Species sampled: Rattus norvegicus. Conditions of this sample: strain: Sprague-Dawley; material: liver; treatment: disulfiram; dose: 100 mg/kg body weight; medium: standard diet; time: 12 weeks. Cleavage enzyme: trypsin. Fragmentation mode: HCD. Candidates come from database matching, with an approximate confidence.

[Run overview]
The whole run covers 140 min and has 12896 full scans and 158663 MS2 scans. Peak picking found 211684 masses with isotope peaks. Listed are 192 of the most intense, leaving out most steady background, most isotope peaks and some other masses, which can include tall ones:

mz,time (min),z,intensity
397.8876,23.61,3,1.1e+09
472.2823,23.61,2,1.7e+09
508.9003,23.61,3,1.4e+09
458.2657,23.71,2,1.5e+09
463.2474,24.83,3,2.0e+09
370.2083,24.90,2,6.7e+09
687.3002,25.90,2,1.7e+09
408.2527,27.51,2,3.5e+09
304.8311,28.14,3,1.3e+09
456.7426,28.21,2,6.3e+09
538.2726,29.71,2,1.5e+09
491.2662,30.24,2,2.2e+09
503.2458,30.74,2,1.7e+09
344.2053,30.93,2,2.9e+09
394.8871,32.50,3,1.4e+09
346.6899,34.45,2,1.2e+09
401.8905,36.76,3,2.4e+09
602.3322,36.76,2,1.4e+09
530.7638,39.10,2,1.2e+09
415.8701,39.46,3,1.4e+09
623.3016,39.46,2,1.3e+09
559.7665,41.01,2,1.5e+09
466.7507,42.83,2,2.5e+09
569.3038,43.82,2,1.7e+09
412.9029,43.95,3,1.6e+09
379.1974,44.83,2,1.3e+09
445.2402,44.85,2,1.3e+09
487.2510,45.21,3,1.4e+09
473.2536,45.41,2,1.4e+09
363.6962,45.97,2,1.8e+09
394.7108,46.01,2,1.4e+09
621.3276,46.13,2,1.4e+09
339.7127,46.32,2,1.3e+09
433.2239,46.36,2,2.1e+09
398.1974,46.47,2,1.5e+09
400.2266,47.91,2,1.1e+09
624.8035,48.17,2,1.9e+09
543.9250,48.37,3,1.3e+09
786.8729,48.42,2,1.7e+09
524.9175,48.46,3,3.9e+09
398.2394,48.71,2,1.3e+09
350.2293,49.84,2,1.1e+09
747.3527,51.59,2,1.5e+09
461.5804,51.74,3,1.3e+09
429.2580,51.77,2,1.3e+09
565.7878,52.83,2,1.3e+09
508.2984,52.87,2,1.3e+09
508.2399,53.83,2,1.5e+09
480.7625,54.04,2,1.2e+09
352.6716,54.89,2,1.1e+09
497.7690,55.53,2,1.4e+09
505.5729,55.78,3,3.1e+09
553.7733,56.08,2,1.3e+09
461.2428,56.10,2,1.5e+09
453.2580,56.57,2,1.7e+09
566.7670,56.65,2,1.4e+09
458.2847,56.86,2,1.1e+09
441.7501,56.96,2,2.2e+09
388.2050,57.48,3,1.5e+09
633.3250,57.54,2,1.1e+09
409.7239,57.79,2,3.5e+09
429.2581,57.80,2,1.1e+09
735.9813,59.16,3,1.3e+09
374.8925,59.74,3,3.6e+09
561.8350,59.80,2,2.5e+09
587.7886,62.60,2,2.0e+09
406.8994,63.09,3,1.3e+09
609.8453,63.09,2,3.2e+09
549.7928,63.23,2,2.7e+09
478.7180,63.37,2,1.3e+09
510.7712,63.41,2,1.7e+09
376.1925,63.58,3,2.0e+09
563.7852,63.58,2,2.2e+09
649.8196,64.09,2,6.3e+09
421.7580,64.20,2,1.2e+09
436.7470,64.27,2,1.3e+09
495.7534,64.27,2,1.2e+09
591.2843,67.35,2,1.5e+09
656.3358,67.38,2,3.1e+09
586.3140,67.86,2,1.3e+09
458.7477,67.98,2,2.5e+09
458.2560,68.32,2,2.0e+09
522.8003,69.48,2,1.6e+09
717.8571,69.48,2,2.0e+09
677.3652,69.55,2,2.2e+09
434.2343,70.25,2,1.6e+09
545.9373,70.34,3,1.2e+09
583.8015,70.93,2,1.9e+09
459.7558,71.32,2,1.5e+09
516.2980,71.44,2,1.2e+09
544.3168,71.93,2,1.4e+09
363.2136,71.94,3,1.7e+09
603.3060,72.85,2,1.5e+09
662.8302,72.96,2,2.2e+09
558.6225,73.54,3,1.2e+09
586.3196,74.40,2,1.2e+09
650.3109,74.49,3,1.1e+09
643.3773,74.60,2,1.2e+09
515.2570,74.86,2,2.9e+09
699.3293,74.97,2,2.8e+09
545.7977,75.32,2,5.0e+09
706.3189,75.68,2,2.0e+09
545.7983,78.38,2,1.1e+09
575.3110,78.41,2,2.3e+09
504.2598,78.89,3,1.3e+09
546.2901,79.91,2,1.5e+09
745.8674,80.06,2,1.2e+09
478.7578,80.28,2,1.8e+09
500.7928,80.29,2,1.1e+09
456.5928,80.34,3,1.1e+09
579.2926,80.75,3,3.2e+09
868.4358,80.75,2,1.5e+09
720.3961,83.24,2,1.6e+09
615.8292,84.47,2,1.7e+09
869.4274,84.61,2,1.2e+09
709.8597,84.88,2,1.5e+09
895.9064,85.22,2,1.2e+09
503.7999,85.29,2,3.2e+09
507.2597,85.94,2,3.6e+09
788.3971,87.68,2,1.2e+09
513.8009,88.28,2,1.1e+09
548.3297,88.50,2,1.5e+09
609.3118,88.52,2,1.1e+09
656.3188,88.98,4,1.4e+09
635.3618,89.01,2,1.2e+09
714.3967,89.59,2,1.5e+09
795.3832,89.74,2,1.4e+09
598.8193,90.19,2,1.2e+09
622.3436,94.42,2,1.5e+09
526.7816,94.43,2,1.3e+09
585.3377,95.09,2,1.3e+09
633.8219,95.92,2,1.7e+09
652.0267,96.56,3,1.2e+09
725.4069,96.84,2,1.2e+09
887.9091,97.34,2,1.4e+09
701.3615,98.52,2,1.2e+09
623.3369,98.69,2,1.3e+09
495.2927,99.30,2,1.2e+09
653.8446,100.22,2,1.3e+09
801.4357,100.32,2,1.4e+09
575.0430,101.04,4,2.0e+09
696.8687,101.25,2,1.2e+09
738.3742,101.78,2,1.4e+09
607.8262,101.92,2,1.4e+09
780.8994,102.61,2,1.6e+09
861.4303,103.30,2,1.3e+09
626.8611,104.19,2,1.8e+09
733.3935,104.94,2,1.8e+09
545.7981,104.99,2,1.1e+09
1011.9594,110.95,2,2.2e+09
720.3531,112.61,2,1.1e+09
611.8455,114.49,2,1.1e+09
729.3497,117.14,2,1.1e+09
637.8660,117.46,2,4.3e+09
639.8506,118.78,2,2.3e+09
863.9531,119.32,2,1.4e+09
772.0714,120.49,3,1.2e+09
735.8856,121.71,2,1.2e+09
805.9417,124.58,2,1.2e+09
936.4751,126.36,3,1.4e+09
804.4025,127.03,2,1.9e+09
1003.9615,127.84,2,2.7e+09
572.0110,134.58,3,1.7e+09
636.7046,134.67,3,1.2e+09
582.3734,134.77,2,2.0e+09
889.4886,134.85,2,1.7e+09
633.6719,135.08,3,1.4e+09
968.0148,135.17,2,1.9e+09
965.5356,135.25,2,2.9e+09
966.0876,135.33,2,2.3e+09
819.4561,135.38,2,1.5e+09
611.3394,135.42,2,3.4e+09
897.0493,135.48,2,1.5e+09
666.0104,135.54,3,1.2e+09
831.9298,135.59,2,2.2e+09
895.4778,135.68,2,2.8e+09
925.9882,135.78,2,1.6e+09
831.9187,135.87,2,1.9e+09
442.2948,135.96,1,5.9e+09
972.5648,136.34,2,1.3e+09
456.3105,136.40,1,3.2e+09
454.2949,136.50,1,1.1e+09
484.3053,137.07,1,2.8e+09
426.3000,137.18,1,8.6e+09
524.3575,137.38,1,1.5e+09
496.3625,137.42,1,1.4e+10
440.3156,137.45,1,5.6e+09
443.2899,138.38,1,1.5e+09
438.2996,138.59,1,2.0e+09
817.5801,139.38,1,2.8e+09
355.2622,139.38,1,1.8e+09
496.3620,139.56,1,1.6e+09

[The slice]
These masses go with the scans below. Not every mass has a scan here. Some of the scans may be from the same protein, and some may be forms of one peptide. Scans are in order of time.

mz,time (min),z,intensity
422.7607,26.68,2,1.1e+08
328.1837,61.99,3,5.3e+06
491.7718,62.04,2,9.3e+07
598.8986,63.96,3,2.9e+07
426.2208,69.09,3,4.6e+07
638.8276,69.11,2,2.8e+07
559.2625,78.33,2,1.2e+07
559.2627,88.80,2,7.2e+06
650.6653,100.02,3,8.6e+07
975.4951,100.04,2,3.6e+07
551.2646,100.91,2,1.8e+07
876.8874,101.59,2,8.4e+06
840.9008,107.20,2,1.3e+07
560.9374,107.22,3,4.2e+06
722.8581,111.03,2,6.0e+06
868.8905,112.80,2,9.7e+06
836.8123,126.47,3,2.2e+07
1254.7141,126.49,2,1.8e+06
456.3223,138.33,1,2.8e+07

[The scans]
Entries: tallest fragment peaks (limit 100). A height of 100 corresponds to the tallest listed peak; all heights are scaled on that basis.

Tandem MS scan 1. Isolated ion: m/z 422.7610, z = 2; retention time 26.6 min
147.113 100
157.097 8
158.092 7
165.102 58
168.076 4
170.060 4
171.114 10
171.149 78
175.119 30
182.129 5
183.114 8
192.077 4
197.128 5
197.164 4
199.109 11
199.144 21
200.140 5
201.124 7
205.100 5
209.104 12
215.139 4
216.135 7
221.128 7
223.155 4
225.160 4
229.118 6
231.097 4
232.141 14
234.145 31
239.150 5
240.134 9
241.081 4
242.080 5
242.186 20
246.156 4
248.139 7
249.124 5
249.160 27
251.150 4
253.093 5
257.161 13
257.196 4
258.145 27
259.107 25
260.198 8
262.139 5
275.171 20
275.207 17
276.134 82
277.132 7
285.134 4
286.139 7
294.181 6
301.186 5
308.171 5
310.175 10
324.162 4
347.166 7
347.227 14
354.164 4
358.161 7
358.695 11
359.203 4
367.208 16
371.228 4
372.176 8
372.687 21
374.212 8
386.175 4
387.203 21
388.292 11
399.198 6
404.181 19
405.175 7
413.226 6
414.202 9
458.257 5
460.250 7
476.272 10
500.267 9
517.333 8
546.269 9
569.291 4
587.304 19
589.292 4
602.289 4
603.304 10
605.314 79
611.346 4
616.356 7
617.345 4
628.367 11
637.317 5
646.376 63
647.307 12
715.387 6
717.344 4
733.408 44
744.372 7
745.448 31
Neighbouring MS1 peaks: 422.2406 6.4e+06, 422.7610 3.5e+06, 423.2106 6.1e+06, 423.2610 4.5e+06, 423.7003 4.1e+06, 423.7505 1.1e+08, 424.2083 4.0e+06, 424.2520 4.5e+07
What it could be: {"VVEEIKK": "99%"}
From: 10-formyltetrahydrofolate dehydrogenase (Aldh1l2, A0A8I5ZRH3)
Annotated peaks:
* 147.11 = y1
* 171.15 = a2
* 646.38 = y5
* 745.45 = y6
* 199.14 = b2
* 275.21 = y2
* 628.37 = y5-H2O
* 388.29 = y3
* 310.18 = b3-H2O
* 500.27 = internal EEIK
* 372.18 = internal EEI
* 517.33 = y4
* 358.16 = internal VEE
* 371.23 = internal EIK
* 257.20 = y2-H2O
* 354.16 = internal EEI-H2O

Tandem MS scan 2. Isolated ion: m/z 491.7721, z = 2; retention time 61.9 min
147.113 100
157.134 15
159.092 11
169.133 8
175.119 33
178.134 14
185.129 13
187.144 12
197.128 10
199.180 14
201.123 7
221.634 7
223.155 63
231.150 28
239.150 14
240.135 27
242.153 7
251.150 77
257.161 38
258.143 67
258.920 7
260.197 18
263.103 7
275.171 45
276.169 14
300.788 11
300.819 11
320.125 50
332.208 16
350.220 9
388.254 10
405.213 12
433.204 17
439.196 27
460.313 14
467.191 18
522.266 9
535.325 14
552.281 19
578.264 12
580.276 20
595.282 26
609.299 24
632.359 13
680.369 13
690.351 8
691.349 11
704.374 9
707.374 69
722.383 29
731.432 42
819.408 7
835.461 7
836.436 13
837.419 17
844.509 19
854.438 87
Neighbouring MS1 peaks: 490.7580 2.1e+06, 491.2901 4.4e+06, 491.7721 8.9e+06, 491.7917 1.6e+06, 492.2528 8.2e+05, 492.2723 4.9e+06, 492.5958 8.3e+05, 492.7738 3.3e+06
What it could be: {"KFGDFIQK": "99%"}
From: 10-formyltetrahydrofolate dehydrogenase (Aldh1l2, A0A8I5ZRH3)
Annotated peaks:
* 147.11 = y1
* 854.44 = y7
* 707.37 = y6
* 258.14 = y2-NH3
* 320.13 = internal FGD
* 275.17 = y2
* 257.16 = y2-H2O
* 595.28 = b5
* 467.19 = internal FGDF
* 433.20 = internal GDFI
* 837.42 = y7-NH3
* 276.17 = b2
* 535.33 = y4
* 836.44 = b7
* 578.26 = b5-NH3
* 691.35 = b6-NH3
* 388.25 = y3
* 690.35 = b6-H2O
* 819.41 = b7-NH3
Likely also present: HLVGDSLIK (2+, m/z 491.29): b2 251.15, y2 260.20, b3 350.22, y4 460.31, b5 522.27, b6 609.30, y6 632.36, b7 722.38, y7 731.43, b8 835.46, y8 844.51

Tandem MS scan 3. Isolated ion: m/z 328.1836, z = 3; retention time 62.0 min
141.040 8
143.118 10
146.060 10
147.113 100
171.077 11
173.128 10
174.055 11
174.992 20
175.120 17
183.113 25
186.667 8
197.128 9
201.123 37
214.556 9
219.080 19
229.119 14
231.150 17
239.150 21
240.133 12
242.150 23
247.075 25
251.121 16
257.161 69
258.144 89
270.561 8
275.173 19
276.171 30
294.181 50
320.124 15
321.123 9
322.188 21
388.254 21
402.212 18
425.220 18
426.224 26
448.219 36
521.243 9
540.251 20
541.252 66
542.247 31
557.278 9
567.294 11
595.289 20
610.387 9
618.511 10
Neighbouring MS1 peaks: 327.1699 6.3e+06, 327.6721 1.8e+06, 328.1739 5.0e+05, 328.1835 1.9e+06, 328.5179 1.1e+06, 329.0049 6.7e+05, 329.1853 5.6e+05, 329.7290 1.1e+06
Same neutral mass as scan 2, at another charge and at about the same time. The peaks in common include that scan's b2, b5, y1, y2 and y3.
What it could be: {"KFGDFIQK": "98%"}
From: 10-formyltetrahydrofolate dehydrogenase (Aldh1l2, A0A8I5ZRH3)
Annotated peaks:
* 147.11 = y1
* 258.14 = y2-NH3
* 257.16 = y2-H2O
* 448.22 = b4
* 276.17 = b2
* 388.25 = y3
* 595.29 = b5
* 275.17 = y2
* 320.12 = internal FGD
* 567.29 = a5

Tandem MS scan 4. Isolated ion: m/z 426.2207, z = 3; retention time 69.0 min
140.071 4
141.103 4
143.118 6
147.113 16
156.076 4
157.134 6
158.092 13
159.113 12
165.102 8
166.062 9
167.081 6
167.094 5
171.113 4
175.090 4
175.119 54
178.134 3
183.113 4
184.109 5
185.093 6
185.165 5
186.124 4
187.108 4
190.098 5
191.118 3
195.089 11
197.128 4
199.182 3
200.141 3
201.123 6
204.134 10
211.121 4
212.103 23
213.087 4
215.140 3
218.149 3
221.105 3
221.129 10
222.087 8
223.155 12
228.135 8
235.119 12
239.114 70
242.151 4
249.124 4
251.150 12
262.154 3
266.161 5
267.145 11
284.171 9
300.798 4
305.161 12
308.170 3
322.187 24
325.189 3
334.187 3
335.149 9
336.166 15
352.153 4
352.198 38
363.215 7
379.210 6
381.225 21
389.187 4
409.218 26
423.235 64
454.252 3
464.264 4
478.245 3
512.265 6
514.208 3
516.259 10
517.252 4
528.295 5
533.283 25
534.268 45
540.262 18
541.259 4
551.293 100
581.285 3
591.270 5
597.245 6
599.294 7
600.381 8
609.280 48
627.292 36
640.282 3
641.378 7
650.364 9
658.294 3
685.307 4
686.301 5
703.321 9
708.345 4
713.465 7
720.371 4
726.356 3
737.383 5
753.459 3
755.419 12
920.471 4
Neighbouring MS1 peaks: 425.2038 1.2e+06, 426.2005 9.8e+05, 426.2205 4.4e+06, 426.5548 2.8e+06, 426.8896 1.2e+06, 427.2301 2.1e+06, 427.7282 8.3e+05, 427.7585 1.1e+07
What it could be: {"THIGMSVQTFR": "99%"}
From: 10-formyltetrahydrofolate dehydrogenase (Aldh1l2, A0A8I5ZRH3)
Annotated peaks:
* 551.29 = y4
* 239.11 = b2
* 423.24 = y3
* 175.12 = y1
* 609.28 = b6-H2O
* 534.27 = y4-NH3
* 352.20 = b3
* 627.29 = b6
* 409.22 = b4
* 533.28 = y4-H2O
* 322.19 = y2
* 381.23 = a4
* 540.26 = b5
* 158.09 = y1-NH3
* 251.15 = internal HI
* 305.16 = y2-NH3
* 159.11 = internal SV-CO
* 223.16 = internal HI-CO
* 267.15 = y4-H2O++
* 221.13 = internal TF-CO
* 650.36 = y5
* 228.14 = internal VQ
* 599.29 = a6
* 512.27 = a5
* 143.12 = internal IG-CO
* 249.12 = internal TF
* 720.37 = y6-NH3
* 171.11 = internal IG
* 187.11 = internal SV
* 389.19 = internal IGMS
* 211.12 = a2
* 708.35 = b7-H2O
* 308.17 = internal HIG
* 221.11 = b2-H2O
* 200.14 = internal VQ-CO
* 726.36 = b7
* 334.19 = b3-H2O

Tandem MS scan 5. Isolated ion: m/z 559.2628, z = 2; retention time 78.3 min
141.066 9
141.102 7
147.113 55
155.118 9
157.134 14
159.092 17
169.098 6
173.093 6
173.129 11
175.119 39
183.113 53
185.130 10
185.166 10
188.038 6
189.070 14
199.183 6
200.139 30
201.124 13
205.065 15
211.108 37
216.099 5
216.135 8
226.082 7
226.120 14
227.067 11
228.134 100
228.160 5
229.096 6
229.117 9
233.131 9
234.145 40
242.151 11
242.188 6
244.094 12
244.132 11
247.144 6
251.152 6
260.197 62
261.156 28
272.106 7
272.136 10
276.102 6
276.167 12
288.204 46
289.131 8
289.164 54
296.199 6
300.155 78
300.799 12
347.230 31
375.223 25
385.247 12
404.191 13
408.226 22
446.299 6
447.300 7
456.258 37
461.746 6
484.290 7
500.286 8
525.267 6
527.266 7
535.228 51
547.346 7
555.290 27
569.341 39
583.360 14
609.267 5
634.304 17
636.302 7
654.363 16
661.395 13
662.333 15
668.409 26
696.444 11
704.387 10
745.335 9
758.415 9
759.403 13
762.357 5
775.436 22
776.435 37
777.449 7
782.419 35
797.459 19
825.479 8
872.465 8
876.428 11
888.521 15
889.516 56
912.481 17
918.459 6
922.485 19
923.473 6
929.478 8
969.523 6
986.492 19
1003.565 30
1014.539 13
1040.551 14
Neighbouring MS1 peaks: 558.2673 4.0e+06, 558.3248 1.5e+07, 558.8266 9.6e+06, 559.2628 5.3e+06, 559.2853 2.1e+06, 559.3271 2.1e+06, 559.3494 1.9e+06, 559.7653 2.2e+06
What it could be: {"MGM[Oxidation]GAVFFNK": "75%", "M[Oxidation]GMGAVFFNK": "15%"}
From: 10-formyltetrahydrofolate dehydrogenase (Aldh1l2, A0A8I5ZRH3)
Annotated peaks for the leading candidate:
* 147.11 = y1
* 782.42 = y7
* 261.16 = y2
* 555.29 = y4
* 408.23 = y3
* 986.49 = y9
* 922.49 = y9-CH4SO
* 654.36 = y5
* 189.07 = b2
* 244.13 = y2-NH3
* 527.27 = p-CH4SO++
* 272.11 = b3-CH4SO
Likely also present: LNLNNTVLSK (2+, m/z 558.32): b2 228.13, y2 234.15, y3 347.23, y4 446.30, y5 547.35, y7 775.44, y8 888.52

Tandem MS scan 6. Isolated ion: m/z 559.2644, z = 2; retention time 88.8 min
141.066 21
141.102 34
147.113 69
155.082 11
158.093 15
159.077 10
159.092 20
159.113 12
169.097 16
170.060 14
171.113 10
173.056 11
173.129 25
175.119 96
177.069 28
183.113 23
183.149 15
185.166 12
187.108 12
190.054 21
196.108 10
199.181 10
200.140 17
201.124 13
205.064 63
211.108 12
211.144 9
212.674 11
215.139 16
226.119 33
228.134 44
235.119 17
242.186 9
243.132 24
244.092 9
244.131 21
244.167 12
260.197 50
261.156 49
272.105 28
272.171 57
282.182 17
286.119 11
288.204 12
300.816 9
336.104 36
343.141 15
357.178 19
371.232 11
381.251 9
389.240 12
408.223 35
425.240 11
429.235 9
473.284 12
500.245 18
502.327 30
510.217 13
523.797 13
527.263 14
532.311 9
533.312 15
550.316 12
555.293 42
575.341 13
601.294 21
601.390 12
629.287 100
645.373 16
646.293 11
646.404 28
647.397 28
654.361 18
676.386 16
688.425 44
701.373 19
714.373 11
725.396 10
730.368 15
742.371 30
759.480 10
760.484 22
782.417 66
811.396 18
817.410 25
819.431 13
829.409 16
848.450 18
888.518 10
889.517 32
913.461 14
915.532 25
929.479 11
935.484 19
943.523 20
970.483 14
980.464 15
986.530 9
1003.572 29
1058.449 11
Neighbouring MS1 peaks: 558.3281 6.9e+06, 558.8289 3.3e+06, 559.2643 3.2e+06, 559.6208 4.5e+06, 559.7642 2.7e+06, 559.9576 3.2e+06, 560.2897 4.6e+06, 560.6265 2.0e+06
What it could be: {"M[Oxidation]GMGAVFFNK": "99%"}
From: 10-formyltetrahydrofolate dehydrogenase (Aldh1l2, A0A8I5ZRH3)
Annotated peaks:
* 147.11 = y1
* 782.42 = y7
* 205.06 = b2
* 261.16 = y2
* 228.13 = internal GAV
* 555.29 = y4
* 336.10 = b3
* 408.22 = y3
* 272.11 = b3-CH4SO
* 177.07 = a2
* 244.13 = y2-NH3
* 141.07 = b2-CH4SO
* 654.36 = y5
* 970.48 = y9
* 527.26 = p-CH4SO++
* 913.46 = y8
* 725.40 = y6

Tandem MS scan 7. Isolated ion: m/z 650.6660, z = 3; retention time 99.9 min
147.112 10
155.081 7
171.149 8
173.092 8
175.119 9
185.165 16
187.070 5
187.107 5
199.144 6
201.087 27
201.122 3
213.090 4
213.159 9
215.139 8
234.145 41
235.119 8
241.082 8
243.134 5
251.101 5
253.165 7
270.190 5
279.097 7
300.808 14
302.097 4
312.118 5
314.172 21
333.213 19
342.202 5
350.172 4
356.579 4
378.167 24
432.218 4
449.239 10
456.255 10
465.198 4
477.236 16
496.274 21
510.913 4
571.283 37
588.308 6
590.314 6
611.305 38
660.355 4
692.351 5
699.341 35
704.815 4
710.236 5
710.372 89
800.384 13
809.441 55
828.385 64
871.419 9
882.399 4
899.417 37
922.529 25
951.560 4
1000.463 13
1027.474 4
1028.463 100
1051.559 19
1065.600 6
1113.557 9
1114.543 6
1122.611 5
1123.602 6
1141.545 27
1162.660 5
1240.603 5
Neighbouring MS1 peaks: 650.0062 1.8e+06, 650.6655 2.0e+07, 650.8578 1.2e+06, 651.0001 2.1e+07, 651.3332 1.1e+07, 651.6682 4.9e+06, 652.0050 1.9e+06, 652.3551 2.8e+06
What it could be: {"LRGEDQEAELVVDYVSK": "99%"}
From: 10-formyltetrahydrofolate dehydrogenase (Aldh1l2, A0A8I5ZRH3)
Annotated peaks:
* 1028.46 = b9
* 710.37 = y6
* 828.39 = b7
* 809.44 = y7
* 234.15 = y2
* 611.31 = y5
* 571.28 = b5
* 899.42 = b8
* 699.34 = b6
* 1141.55 = b10
* 201.09 = internal EA
* 922.53 = y8
* 378.17 = internal VDY
* 314.17 = internal AEL
* 496.27 = y4
* 1051.56 = y9
* 333.21 = y3
* 477.24 = internal VVDY
* 185.17 = internal LV-CO
* 1000.46 = a9
* 800.38 = b14-H2O++
* 456.26 = b4
* 147.11 = y1
* 213.16 = internal LV
* 1113.56 = a10
* 173.09 = internal EA-CO
* 171.15 = internal VV-CO
* 215.14 = internal EL-CO
* 279.10 = internal DY
* 253.17 = b2-NH3
* 199.14 = internal VV
* 1122.61 = y10
* 243.13 = internal EL
* 251.10 = internal DY-CO
* 270.19 = b2
* 187.07 = internal GE
* 187.11 = internal VS
* 342.20 = internal ELV
* 1240.60 = b11
* 350.17 = b6++
* 465.20 = internal DYVS
* 302.10 = internal GED
* 882.40 = b8-NH3

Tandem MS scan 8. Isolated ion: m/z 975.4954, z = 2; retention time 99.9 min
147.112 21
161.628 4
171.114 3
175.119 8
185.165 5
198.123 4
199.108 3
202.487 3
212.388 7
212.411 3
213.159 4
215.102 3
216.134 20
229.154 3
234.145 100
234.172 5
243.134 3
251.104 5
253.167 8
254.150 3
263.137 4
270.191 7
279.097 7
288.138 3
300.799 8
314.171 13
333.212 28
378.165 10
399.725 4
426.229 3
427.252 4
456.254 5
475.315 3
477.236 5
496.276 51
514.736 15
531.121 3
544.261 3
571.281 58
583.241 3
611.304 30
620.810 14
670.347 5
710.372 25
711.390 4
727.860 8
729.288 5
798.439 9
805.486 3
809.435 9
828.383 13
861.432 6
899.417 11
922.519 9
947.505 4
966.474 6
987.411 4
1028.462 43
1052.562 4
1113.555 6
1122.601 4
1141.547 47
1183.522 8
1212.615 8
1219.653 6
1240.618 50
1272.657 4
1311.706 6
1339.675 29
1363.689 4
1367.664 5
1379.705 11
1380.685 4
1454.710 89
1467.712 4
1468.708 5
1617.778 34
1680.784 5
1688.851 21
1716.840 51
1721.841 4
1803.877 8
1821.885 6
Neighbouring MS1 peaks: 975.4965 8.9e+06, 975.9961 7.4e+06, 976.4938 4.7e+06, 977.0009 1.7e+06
Same neutral mass as scan 7, at another charge and at about the same time. Recurring here: that scan's y2, y3, y4, y5, y6, y7, y8 and y10.
What it could be: {"LRGEDQEAELVVDYVSK": "99%"}
From: 10-formyltetrahydrofolate dehydrogenase (Aldh1l2, A0A8I5ZRH3)
Annotated peaks:
* 234.15 = y2
* 1454.71 = b13
* 571.28 = b5
* 1716.84 = b15
* 496.28 = y4
* 1240.62 = b11
* 1141.55 = b10
* 1028.46 = b9
* 1617.78 = b14
* 611.30 = y5
* 1339.68 = b12
* 333.21 = y3
* 710.37 = y6
* 147.11 = y1
* 1688.85 = a15
* 216.13 = y2-H2O
* 514.74 = b9++
* 620.81 = b11++
* 314.17 = internal AEL
* 828.38 = b7
* 899.42 = b8
* 1379.71 = y12
* 378.17 = internal VDY
* 809.44 = y7
* 922.52 = y8
* 253.17 = b2-NH3
* 727.86 = b13++
* 1212.62 = a11
* 1803.88 = b16
* 270.19 = b2
* 279.10 = internal DY
* 966.47 = p-H2O++
* 1113.56 = a10
* 477.24 = internal VVDY
* 185.17 = internal LV-CO
* 1680.78 = y15
* 456.25 = b4
* 251.10 = internal DY-CO
* 670.35 = b12++
* 213.16 = internal LV
* 427.25 = internal LVVD
* 1122.60 = y10
* 263.14 = internal YV
* 243.13 = internal EL
* 215.10 = internal VD

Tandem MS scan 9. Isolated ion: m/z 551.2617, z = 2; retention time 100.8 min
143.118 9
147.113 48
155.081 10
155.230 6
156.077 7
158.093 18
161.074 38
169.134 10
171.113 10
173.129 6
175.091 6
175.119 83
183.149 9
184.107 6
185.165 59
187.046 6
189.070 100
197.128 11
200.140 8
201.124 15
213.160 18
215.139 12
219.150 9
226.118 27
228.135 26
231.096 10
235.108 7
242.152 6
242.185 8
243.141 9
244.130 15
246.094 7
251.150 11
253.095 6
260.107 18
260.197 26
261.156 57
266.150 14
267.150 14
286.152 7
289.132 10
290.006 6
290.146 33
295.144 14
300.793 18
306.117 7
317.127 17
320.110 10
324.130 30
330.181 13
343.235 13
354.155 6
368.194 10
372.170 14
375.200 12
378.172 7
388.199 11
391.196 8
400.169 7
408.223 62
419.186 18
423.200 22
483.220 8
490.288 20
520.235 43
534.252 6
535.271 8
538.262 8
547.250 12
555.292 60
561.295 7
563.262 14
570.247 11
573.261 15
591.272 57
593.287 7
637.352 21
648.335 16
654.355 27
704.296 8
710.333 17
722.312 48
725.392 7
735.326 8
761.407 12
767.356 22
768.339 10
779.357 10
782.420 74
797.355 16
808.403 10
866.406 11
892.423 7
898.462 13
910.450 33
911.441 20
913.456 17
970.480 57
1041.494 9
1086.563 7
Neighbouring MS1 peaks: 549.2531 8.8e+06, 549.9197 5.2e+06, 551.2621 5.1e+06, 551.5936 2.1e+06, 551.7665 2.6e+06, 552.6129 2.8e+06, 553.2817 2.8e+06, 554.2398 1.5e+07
Against scan 6, the neutral mass is about 16.01 Da lighter. The peaks in common include scan 6's y2, y3, y4, y5, y6, y7, y8 and y9.
What it could be: {"MGMGAVFFNK": "90%"}
From: 10-formyltetrahydrofolate dehydrogenase (Aldh1l2, A0A8I5ZRH3)
Annotated peaks:
* 189.07 = b2
* 782.42 = y7
* 408.22 = y3
* 555.29 = y4
* 970.48 = y9
* 261.16 = y2
* 147.11 = y1
* 161.07 = a2
* 654.36 = y5
* 228.14 = internal GAV
* 260.11 = internal MGA
* 913.46 = y8
* 317.13 = internal GMGA
* 244.13 = y2-NH3
* 375.20 = internal GAVF
* 320.11 = b3
* 391.20 = y3-NH3
* 538.26 = y4-NH3
* 725.39 = y6

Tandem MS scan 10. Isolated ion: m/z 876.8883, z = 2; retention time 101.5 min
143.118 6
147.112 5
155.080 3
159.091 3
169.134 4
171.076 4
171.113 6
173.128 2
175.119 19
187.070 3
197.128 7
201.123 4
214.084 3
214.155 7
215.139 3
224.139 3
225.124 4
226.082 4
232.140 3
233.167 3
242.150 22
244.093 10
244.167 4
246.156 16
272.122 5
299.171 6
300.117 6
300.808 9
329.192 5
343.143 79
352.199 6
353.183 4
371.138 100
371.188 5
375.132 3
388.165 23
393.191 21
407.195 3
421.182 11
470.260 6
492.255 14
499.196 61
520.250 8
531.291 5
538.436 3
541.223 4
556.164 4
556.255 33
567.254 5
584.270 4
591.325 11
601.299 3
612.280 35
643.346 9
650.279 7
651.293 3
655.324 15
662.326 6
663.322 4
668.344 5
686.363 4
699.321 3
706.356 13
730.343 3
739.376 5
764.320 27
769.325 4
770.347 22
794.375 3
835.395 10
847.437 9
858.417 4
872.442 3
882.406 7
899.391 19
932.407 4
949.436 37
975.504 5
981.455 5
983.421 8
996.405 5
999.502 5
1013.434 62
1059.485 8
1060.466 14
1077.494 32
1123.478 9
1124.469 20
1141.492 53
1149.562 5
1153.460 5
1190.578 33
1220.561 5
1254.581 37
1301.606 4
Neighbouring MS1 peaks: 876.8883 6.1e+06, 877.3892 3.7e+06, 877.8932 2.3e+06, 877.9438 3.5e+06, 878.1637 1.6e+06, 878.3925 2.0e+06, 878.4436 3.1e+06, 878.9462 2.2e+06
What it could be: {"C[Pyro-carbamidomethyl]GGLQLQNEDVYM[Oxidation]AR": "70%", "another sequence or form": "30%"}
From: 10-formyltetrahydrofolate dehydrogenase (Aldh1l2, A0A8I5ZRH3), if the peptide is right
Annotated peaks:
* 371.14 = b4
* 343.14 = a4
* 1013.43 = y8
* 499.20 = b5
* 1141.49 = y9
* 1254.58 = y10
* 949.44 = y8-CH4SO
* 612.28 = b6
* 556.26 = y4
* 1190.58 = y10-CH4SO
* 1077.49 = y9-CH4SO
* 770.35 = y6
* 242.15 = internal LQ
* 393.19 = y3
* 1124.47 = y9-NH3
* 899.39 = y7
* 175.12 = y1
* 246.16 = y2
* 655.32 = y5
* 492.26 = y4-CH4SO
* 706.36 = y6-CH4SO
* 591.33 = y5-CH4SO
* 244.09 = internal NE
* 835.40 = y7-CH4SO
* 1123.48 = y9-H2O
* 983.42 = b9
* 214.16 = internal LQ-CO
* 299.17 = internal GLQ
* 171.11 = internal GL
* 143.12 = internal GL-CO
* 996.41 = y8-NH3
* 329.19 = y3-CH4SO
* 226.08 = internal NE-H2O

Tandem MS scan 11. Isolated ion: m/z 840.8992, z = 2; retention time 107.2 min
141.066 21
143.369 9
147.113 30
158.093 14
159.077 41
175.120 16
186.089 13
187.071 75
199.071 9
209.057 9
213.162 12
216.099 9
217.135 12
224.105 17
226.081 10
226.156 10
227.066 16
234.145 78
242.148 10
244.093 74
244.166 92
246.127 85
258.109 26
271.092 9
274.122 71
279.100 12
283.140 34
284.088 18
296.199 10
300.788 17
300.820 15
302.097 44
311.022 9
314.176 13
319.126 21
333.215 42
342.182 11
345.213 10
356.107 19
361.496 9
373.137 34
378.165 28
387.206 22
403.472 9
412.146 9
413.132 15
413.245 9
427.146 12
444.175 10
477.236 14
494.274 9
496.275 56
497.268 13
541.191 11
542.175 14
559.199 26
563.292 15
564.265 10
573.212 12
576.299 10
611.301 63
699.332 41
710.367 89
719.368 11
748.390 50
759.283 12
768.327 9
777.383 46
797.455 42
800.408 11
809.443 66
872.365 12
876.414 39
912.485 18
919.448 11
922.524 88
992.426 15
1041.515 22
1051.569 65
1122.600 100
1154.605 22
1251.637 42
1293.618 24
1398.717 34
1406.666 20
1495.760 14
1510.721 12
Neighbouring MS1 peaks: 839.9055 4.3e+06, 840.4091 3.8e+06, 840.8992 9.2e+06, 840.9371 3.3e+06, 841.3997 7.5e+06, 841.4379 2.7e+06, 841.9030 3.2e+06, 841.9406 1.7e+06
Compared with scan 7, this peptide measures about 269.19 Da lighter. The peaks in common include scan 7's y3, y4, y5, y6, y7, y8, y9 and y10. Shifted by that mass: that scan's b5 to 302.10 (b3 here), b7 to 559.20 (b5 here), b9 to 759.28 (b7 here), b10 to 872.37 (b8 here).
What it could be: {"GEDQEAELVVDYVSK": "99%"}
From: 10-formyltetrahydrofolate dehydrogenase (Aldh1l2, A0A8I5ZRH3)
Annotated peaks:
* 1122.60 = y10
* 710.37 = y6
* 922.52 = y8
* 234.15 = y2
* 187.07 = b2
* 244.09 = internal DQ
* 809.44 = y7
* 1051.57 = y9
* 611.30 = y5
* 496.28 = y4
* 302.10 = b3
* 1251.64 = y11
* 333.22 = y3
* 159.08 = a2
* 373.14 = internal EDQ
* 147.11 = y1
* 378.17 = internal VDY
* 258.11 = internal QE
* 559.20 = b5
* 284.09 = b3-H2O
* 413.13 = b4-NH3
* 477.24 = internal VVDY
* 542.18 = b5-NH3
* 279.10 = internal DY
* 872.37 = b8
* 213.16 = internal LV
* 759.28 = b7
* 541.19 = b5-H2O
* 444.18 = internal DQEA
* 216.10 = internal DQ-CO
* 412.15 = b4-H2O
Likely also present: NAPPFLEDPNQLTPK (2+, m/z 840.93): b2 186.09, y2 244.17, b3 283.14, y3 345.21, y7 797.46, y9 1041.52, y10 1154.61, y12 1398.72

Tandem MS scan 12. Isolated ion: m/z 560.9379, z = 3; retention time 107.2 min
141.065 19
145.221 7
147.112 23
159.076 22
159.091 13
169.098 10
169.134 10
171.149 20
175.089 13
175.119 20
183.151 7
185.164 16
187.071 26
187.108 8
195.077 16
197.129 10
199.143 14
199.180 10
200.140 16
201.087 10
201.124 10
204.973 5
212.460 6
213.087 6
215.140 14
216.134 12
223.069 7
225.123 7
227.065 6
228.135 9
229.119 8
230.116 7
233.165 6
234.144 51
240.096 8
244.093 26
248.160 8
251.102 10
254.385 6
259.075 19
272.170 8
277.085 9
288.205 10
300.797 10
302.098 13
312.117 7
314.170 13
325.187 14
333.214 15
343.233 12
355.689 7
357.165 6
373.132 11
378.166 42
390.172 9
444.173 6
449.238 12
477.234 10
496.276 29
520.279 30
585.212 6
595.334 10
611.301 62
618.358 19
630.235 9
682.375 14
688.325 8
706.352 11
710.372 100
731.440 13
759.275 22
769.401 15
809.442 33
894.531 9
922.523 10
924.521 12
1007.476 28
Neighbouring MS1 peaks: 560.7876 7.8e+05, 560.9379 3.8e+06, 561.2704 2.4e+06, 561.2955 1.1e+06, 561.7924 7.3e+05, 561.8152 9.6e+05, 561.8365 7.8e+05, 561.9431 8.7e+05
Same neutral mass as scan 11, in a different charge state and at about the same time. Shared peaks include scan 11's y1, y2, y3, y4, y5, y6, y7 and y8.
What it could be: {"GEDQEAELVVDYVSK": "99%"}
From: 10-formyltetrahydrofolate dehydrogenase (Aldh1l2, A0A8I5ZRH3)
Annotated peaks:
* 710.37 = y6
* 611.30 = y5
* 234.14 = y2
* 378.17 = internal VDY
* 809.44 = y7
* 496.28 = y4
* 187.07 = b2
* 147.11 = y1
* 759.28 = b7
* 159.08 = a2
* 333.21 = y3
* 314.17 = internal AEL
* 302.10 = b3
* 216.13 = y2-H2O
* 373.13 = internal EDQ
* 477.23 = internal VVDY
* 922.52 = y8
* 630.24 = b6
* 355.69 = y6++
* 444.17 = internal DQEA

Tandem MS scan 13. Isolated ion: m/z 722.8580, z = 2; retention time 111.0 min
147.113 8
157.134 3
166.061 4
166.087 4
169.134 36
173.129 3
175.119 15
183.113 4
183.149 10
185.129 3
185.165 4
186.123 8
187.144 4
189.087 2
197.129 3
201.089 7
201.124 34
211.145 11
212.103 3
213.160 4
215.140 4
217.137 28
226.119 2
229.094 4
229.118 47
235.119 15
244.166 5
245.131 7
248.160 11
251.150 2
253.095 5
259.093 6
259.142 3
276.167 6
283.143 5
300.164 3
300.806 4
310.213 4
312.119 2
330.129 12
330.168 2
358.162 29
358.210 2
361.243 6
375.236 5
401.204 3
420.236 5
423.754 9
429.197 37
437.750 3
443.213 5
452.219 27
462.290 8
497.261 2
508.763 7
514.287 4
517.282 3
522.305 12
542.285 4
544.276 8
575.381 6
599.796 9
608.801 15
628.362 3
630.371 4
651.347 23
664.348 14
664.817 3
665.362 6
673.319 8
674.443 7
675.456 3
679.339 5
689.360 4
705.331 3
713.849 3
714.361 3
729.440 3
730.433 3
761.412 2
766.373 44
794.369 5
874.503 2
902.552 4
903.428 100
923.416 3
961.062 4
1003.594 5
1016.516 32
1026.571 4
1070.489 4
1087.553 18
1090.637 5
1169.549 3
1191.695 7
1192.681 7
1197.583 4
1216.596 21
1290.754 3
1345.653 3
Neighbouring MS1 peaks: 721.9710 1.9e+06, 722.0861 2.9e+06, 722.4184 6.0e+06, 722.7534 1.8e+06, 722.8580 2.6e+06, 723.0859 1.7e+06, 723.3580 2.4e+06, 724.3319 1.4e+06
What it could be: {"VEEAIHDEFVTR": "99%"}
From: 10-formyltetrahydrofolate dehydrogenase (Aldh1l2, A0A8I5ZRH3)
Annotated peaks:
* 903.43 = y7
* 229.12 = b2
* 766.37 = y6
* 429.20 = b4
* 201.12 = a2
* 1016.52 = y8
* 358.16 = b3
* 452.22 = y7++
* 651.35 = y5
* 1216.60 = y10
* 1087.55 = y9
* 175.12 = y1
* 608.80 = y10++
* 522.31 = y4
* 330.13 = internal EEA
* 599.80 = y10-H2O++
* 673.32 = y11++
* 544.28 = y9++
* 201.09 = internal EA
* 508.76 = y8++
* 276.17 = y2
* 259.09 = internal EE
* 679.34 = b6
* 443.21 = y7-H2O++
* 253.10 = internal HD
* 375.24 = y3
* 794.37 = b7
* 514.29 = a5
* 542.29 = b5
* 1070.49 = b9
* 1345.65 = y11
* 259.14 = y2-NH3
* 401.20 = a4
* 157.13 = internal AI-CO
* 664.82 = y11-NH3++
* 185.13 = internal AI
* 713.85 = p-H2O++
* 923.42 = b8
* 1169.55 = b10
* 251.15 = internal IH
* 330.17 = a3
* 312.12 = internal EEA-H2O
* 358.21 = y3-NH3

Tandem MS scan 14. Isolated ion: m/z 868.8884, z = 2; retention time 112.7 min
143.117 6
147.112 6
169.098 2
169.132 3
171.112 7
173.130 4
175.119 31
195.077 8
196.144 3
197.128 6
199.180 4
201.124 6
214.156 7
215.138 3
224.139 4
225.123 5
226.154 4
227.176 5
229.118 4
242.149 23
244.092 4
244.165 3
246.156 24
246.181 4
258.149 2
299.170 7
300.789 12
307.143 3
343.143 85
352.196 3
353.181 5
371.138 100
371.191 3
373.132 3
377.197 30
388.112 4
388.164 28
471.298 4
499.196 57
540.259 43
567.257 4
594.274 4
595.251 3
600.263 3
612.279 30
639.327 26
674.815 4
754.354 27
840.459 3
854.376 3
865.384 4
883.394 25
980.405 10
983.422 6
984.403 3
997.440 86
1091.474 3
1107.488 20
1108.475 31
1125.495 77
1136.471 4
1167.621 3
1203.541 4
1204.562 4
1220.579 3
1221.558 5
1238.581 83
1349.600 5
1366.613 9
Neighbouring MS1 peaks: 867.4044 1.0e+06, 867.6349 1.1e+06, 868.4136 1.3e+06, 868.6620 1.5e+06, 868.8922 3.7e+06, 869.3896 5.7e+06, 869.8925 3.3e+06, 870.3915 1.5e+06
What it could be: {"C[Carbamidomethyl]GGLQ[Ammonia-loss]LQNEDVYMAR": "75%", "another sequence or form": "25%"}
From: 10-formyltetrahydrofolate dehydrogenase (Aldh1l2, A0A8I5ZRH3), if the peptide is right
Annotated peaks:
* 997.44 = y8
* 1238.58 = y10
* 1125.50 = y9
* 499.20 = b5
* 540.26 = y4
* 1108.48 = y9-NH3
* 175.12 = y1
* 612.28 = b6
* 377.20 = y3
* 388.16 = b4
* 754.35 = y6
* 639.33 = y5
* 883.39 = y7
* 246.16 = y2
* 242.15 = internal LQ
* 1107.49 = y9-H2O
* 980.41 = y8-NH3
* 214.16 = internal LQ-CO
* 171.11 = internal GL
* 143.12 = internal GL-CO
* 197.13 = internal LQ[Ammonia-loss]-CO
* 983.42 = b9
* 353.18 = internal Q[Ammonia-loss]LQ
* 1221.56 = y10-NH3
* 225.12 = internal LQ[Ammonia-loss]
* 865.38 = y7-H2O
* 244.09 = internal NE
* 594.27 = b6-H2O
* 595.25 = b6-NH3
* 1220.58 = y10-H2O
* 854.38 = b8

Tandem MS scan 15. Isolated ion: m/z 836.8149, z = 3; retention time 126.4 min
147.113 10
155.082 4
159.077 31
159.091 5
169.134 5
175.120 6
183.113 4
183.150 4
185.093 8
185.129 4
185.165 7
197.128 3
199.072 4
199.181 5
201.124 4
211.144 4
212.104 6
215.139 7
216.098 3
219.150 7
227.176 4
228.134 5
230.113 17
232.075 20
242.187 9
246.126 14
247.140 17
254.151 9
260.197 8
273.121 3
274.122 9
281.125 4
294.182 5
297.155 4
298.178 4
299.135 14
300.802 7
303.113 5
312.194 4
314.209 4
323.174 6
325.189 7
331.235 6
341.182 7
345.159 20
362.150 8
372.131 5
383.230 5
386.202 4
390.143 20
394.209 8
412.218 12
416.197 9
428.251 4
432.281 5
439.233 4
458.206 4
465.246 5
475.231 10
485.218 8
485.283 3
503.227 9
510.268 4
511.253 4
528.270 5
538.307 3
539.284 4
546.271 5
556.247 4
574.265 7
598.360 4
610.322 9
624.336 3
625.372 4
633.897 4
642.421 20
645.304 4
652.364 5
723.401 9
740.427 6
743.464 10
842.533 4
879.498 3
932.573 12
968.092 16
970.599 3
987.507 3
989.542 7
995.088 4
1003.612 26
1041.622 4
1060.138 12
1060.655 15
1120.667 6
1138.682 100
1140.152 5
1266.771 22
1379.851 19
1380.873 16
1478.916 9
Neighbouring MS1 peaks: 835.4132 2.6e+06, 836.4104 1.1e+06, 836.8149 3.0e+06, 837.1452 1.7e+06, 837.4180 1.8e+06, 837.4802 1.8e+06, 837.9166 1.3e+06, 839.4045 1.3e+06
What it could be: {"SAAC[Carbamidomethyl]LAAGNTLVLKPAQVTPLTALK": "99%"}
From: 10-formyltetrahydrofolate dehydrogenase (Aldh1l2, A0A8I5ZRH3)
Annotated peaks:
* 1138.68 = y11
* 159.08 = b2
* 1003.61 = y20++
* 1266.77 = y12
* 642.42 = y6
* 345.16 = internal AC[Carbamidomethyl]L
* 390.14 = b4
* 232.08 = internal AC[Carbamidomethyl]
* 1379.85 = y13
* 230.11 = b3
* 968.09 = y19++
* 246.13 = internal C[Carbamidomethyl]L-CO
* 932.57 = y18++
* 1060.14 = y21++
* 743.46 = y7
* 475.23 = a5
* 147.11 = y1
* 503.23 = b5
* 1478.92 = y14
* 274.12 = internal C[Carbamidomethyl]L
* 242.19 = y2-H2O
* 416.20 = internal AAC[Carbamidomethyl]L
* 362.15 = a4
* 485.22 = b5-H2O
* 260.20 = y2
* 215.14 = internal TL
* 574.27 = b6
* 212.10 = b3-H2O
* 1120.67 = y11-H2O
* 331.24 = y3
* 294.18 = internal TPL-H2O
* 303.11 = internal AAC[Carbamidomethyl]
* 372.13 = b4-H2O
* 1140.15 = y22++
* 432.28 = y4
* 383.23 = internal PLTA
* 228.13 = internal QV
* 546.27 = a6
* 183.11 = internal VT-H2O
* 183.15 = internal PL-CO
* 201.12 = internal VT
* 428.25 = internal NTLV
* 185.13 = internal LA
* 211.14 = internal PL
* 842.53 = y8
* 645.30 = b7
* 1041.62 = y10
* 314.21 = y3-NH3
* 297.16 = internal PAQ
* 556.25 = b6-H2O
* 298.18 = internal VTP
* 312.19 = internal TPL
* 386.20 = internal GNTL
* 633.90 = y12++
* 625.37 = y12-NH3++
* 995.09 = y20-NH3++
* 216.10 = internal NT
* 970.60 = y9
* 273.12 = internal GNT
* 197.13 = internal TL-H2O

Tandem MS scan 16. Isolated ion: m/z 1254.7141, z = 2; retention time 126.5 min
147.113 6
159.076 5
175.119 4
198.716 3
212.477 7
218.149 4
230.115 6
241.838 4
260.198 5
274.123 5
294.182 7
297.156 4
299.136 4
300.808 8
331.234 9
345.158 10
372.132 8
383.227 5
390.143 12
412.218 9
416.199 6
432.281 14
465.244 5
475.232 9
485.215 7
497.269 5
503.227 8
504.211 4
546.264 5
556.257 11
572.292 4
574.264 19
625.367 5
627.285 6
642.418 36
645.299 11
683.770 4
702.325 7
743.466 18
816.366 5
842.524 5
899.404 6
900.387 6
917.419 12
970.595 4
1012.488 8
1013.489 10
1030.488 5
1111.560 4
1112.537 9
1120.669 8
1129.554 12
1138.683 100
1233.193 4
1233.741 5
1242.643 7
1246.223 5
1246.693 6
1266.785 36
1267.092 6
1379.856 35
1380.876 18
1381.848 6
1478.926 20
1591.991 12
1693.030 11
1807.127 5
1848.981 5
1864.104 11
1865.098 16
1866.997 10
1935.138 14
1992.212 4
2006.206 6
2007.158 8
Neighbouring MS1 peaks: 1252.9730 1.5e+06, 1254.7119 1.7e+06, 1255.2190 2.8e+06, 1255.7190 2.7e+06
The same neutral mass as scan 15, at another charge and at about the same time. The peaks in common include scan 15's y6, y7, y8, y9, y11, y12, y13 and y14.
What it could be: {"SAAC[Carbamidomethyl]LAAGNTLVLKPAQVTPLTALK": "99%"}
From: 10-formyltetrahydrofolate dehydrogenase (Aldh1l2, A0A8I5ZRH3)
Annotated peaks:
* 1138.68 = y11
* 642.42 = y6
* 1266.79 = y12
* 1379.86 = y13
* 1478.93 = y14
* 574.26 = b6
* 743.47 = y7
* 1865.10 = y18 iso1
* 1935.14 = y19
* 432.28 = y4
* 390.14 = b4
* 1129.55 = b12
* 1591.99 = y15
* 917.42 = b10
* 645.30 = b7
* 556.26 = b6-H2O
* 1864.10 = y18
* 1693.03 = y16
* 1867.00 = b19
* 1013.49 = b11-NH3
* 345.16 = internal AC[Carbamidomethyl]L
* 1112.54 = b12-NH3
* 475.23 = a5
* 331.23 = y3
* 1012.49 = b11-H2O
* 1120.67 = y11-H2O
* 372.13 = b4-H2O
* 503.23 = b5
* 1242.64 = b13
* 702.33 = b8
* 485.22 = b5-H2O
* 147.11 = y1
* 2006.21 = y20
* 899.40 = b10-H2O
* 230.12 = b3
* 900.39 = b10-NH3
* 627.29 = b7-H2O
* 274.12 = internal C[Carbamidomethyl]L
* 497.27 = internal PAQVT
* 260.20 = y2
* 816.37 = b9
* 1246.22 = p-NH3++
* 159.08 = b2
* 1807.13 = y17
* 1848.98 = b19-H2O
* 383.23 = internal PLTA
* 1030.49 = b11
* 842.52 = y8
* 297.16 = internal PAQ
* 1111.56 = b12-H2O
* 970.60 = y9

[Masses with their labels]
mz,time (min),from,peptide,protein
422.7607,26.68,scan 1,VVEEIKK,Aldh1l2
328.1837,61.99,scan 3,KFGDFIQK,Aldh1l2
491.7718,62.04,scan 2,KFGDFIQK,Aldh1l2
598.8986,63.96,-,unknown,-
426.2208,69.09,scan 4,THIGMSVQTFR,Aldh1l2
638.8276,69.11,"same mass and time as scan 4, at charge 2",THIGMSVQTFR,Aldh1l2
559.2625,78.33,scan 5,MGM[Oxidation]GAVFFNK (site uncertain),Aldh1l2
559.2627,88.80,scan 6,M[Oxidation]GMGAVFFNK,Aldh1l2
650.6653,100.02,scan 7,LRGEDQEAELVVDYVSK,Aldh1l2
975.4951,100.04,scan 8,LRGEDQEAELVVDYVSK,Aldh1l2
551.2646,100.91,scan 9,MGMGAVFFNK,Aldh1l2
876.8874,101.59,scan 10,C[Pyro-carbamidomethyl]GGLQLQNEDVYM[Oxidation]AR (uncertain),"Aldh1l2, if the peptide is right"
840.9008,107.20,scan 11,GEDQEAELVVDYVSK,Aldh1l2
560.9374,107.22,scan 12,GEDQEAELVVDYVSK,Aldh1l2
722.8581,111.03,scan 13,VEEAIHDEFVTR,Aldh1l2
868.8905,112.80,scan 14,C[Carbamidomethyl]GGLQ[Ammonia-loss]LQNEDVYMAR (uncertain),"Aldh1l2, if the peptide is right"
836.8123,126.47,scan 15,SAAC[Carbamidomethyl]LAAGNTLVLKPAQVTPLTALK,Aldh1l2
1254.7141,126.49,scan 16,SAAC[Carbamidomethyl]LAAGNTLVLKPAQVTPLTALK,Aldh1l2
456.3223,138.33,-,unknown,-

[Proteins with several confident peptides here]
- Scans 1, 2, 3, 4, 5, 6, 7, 8, 9, 11, 12, 13, 15 and 16: 8 peptides of 10-formyltetrahydrofolate dehydrogenase (Aldh1l2, A0A8I5ZRH3). These scans cover residues 404-411, 416-432, 542-552, 605-629, 715-724 and 736-754 of its 923 residues. Scans 10 and 14 may belong here too.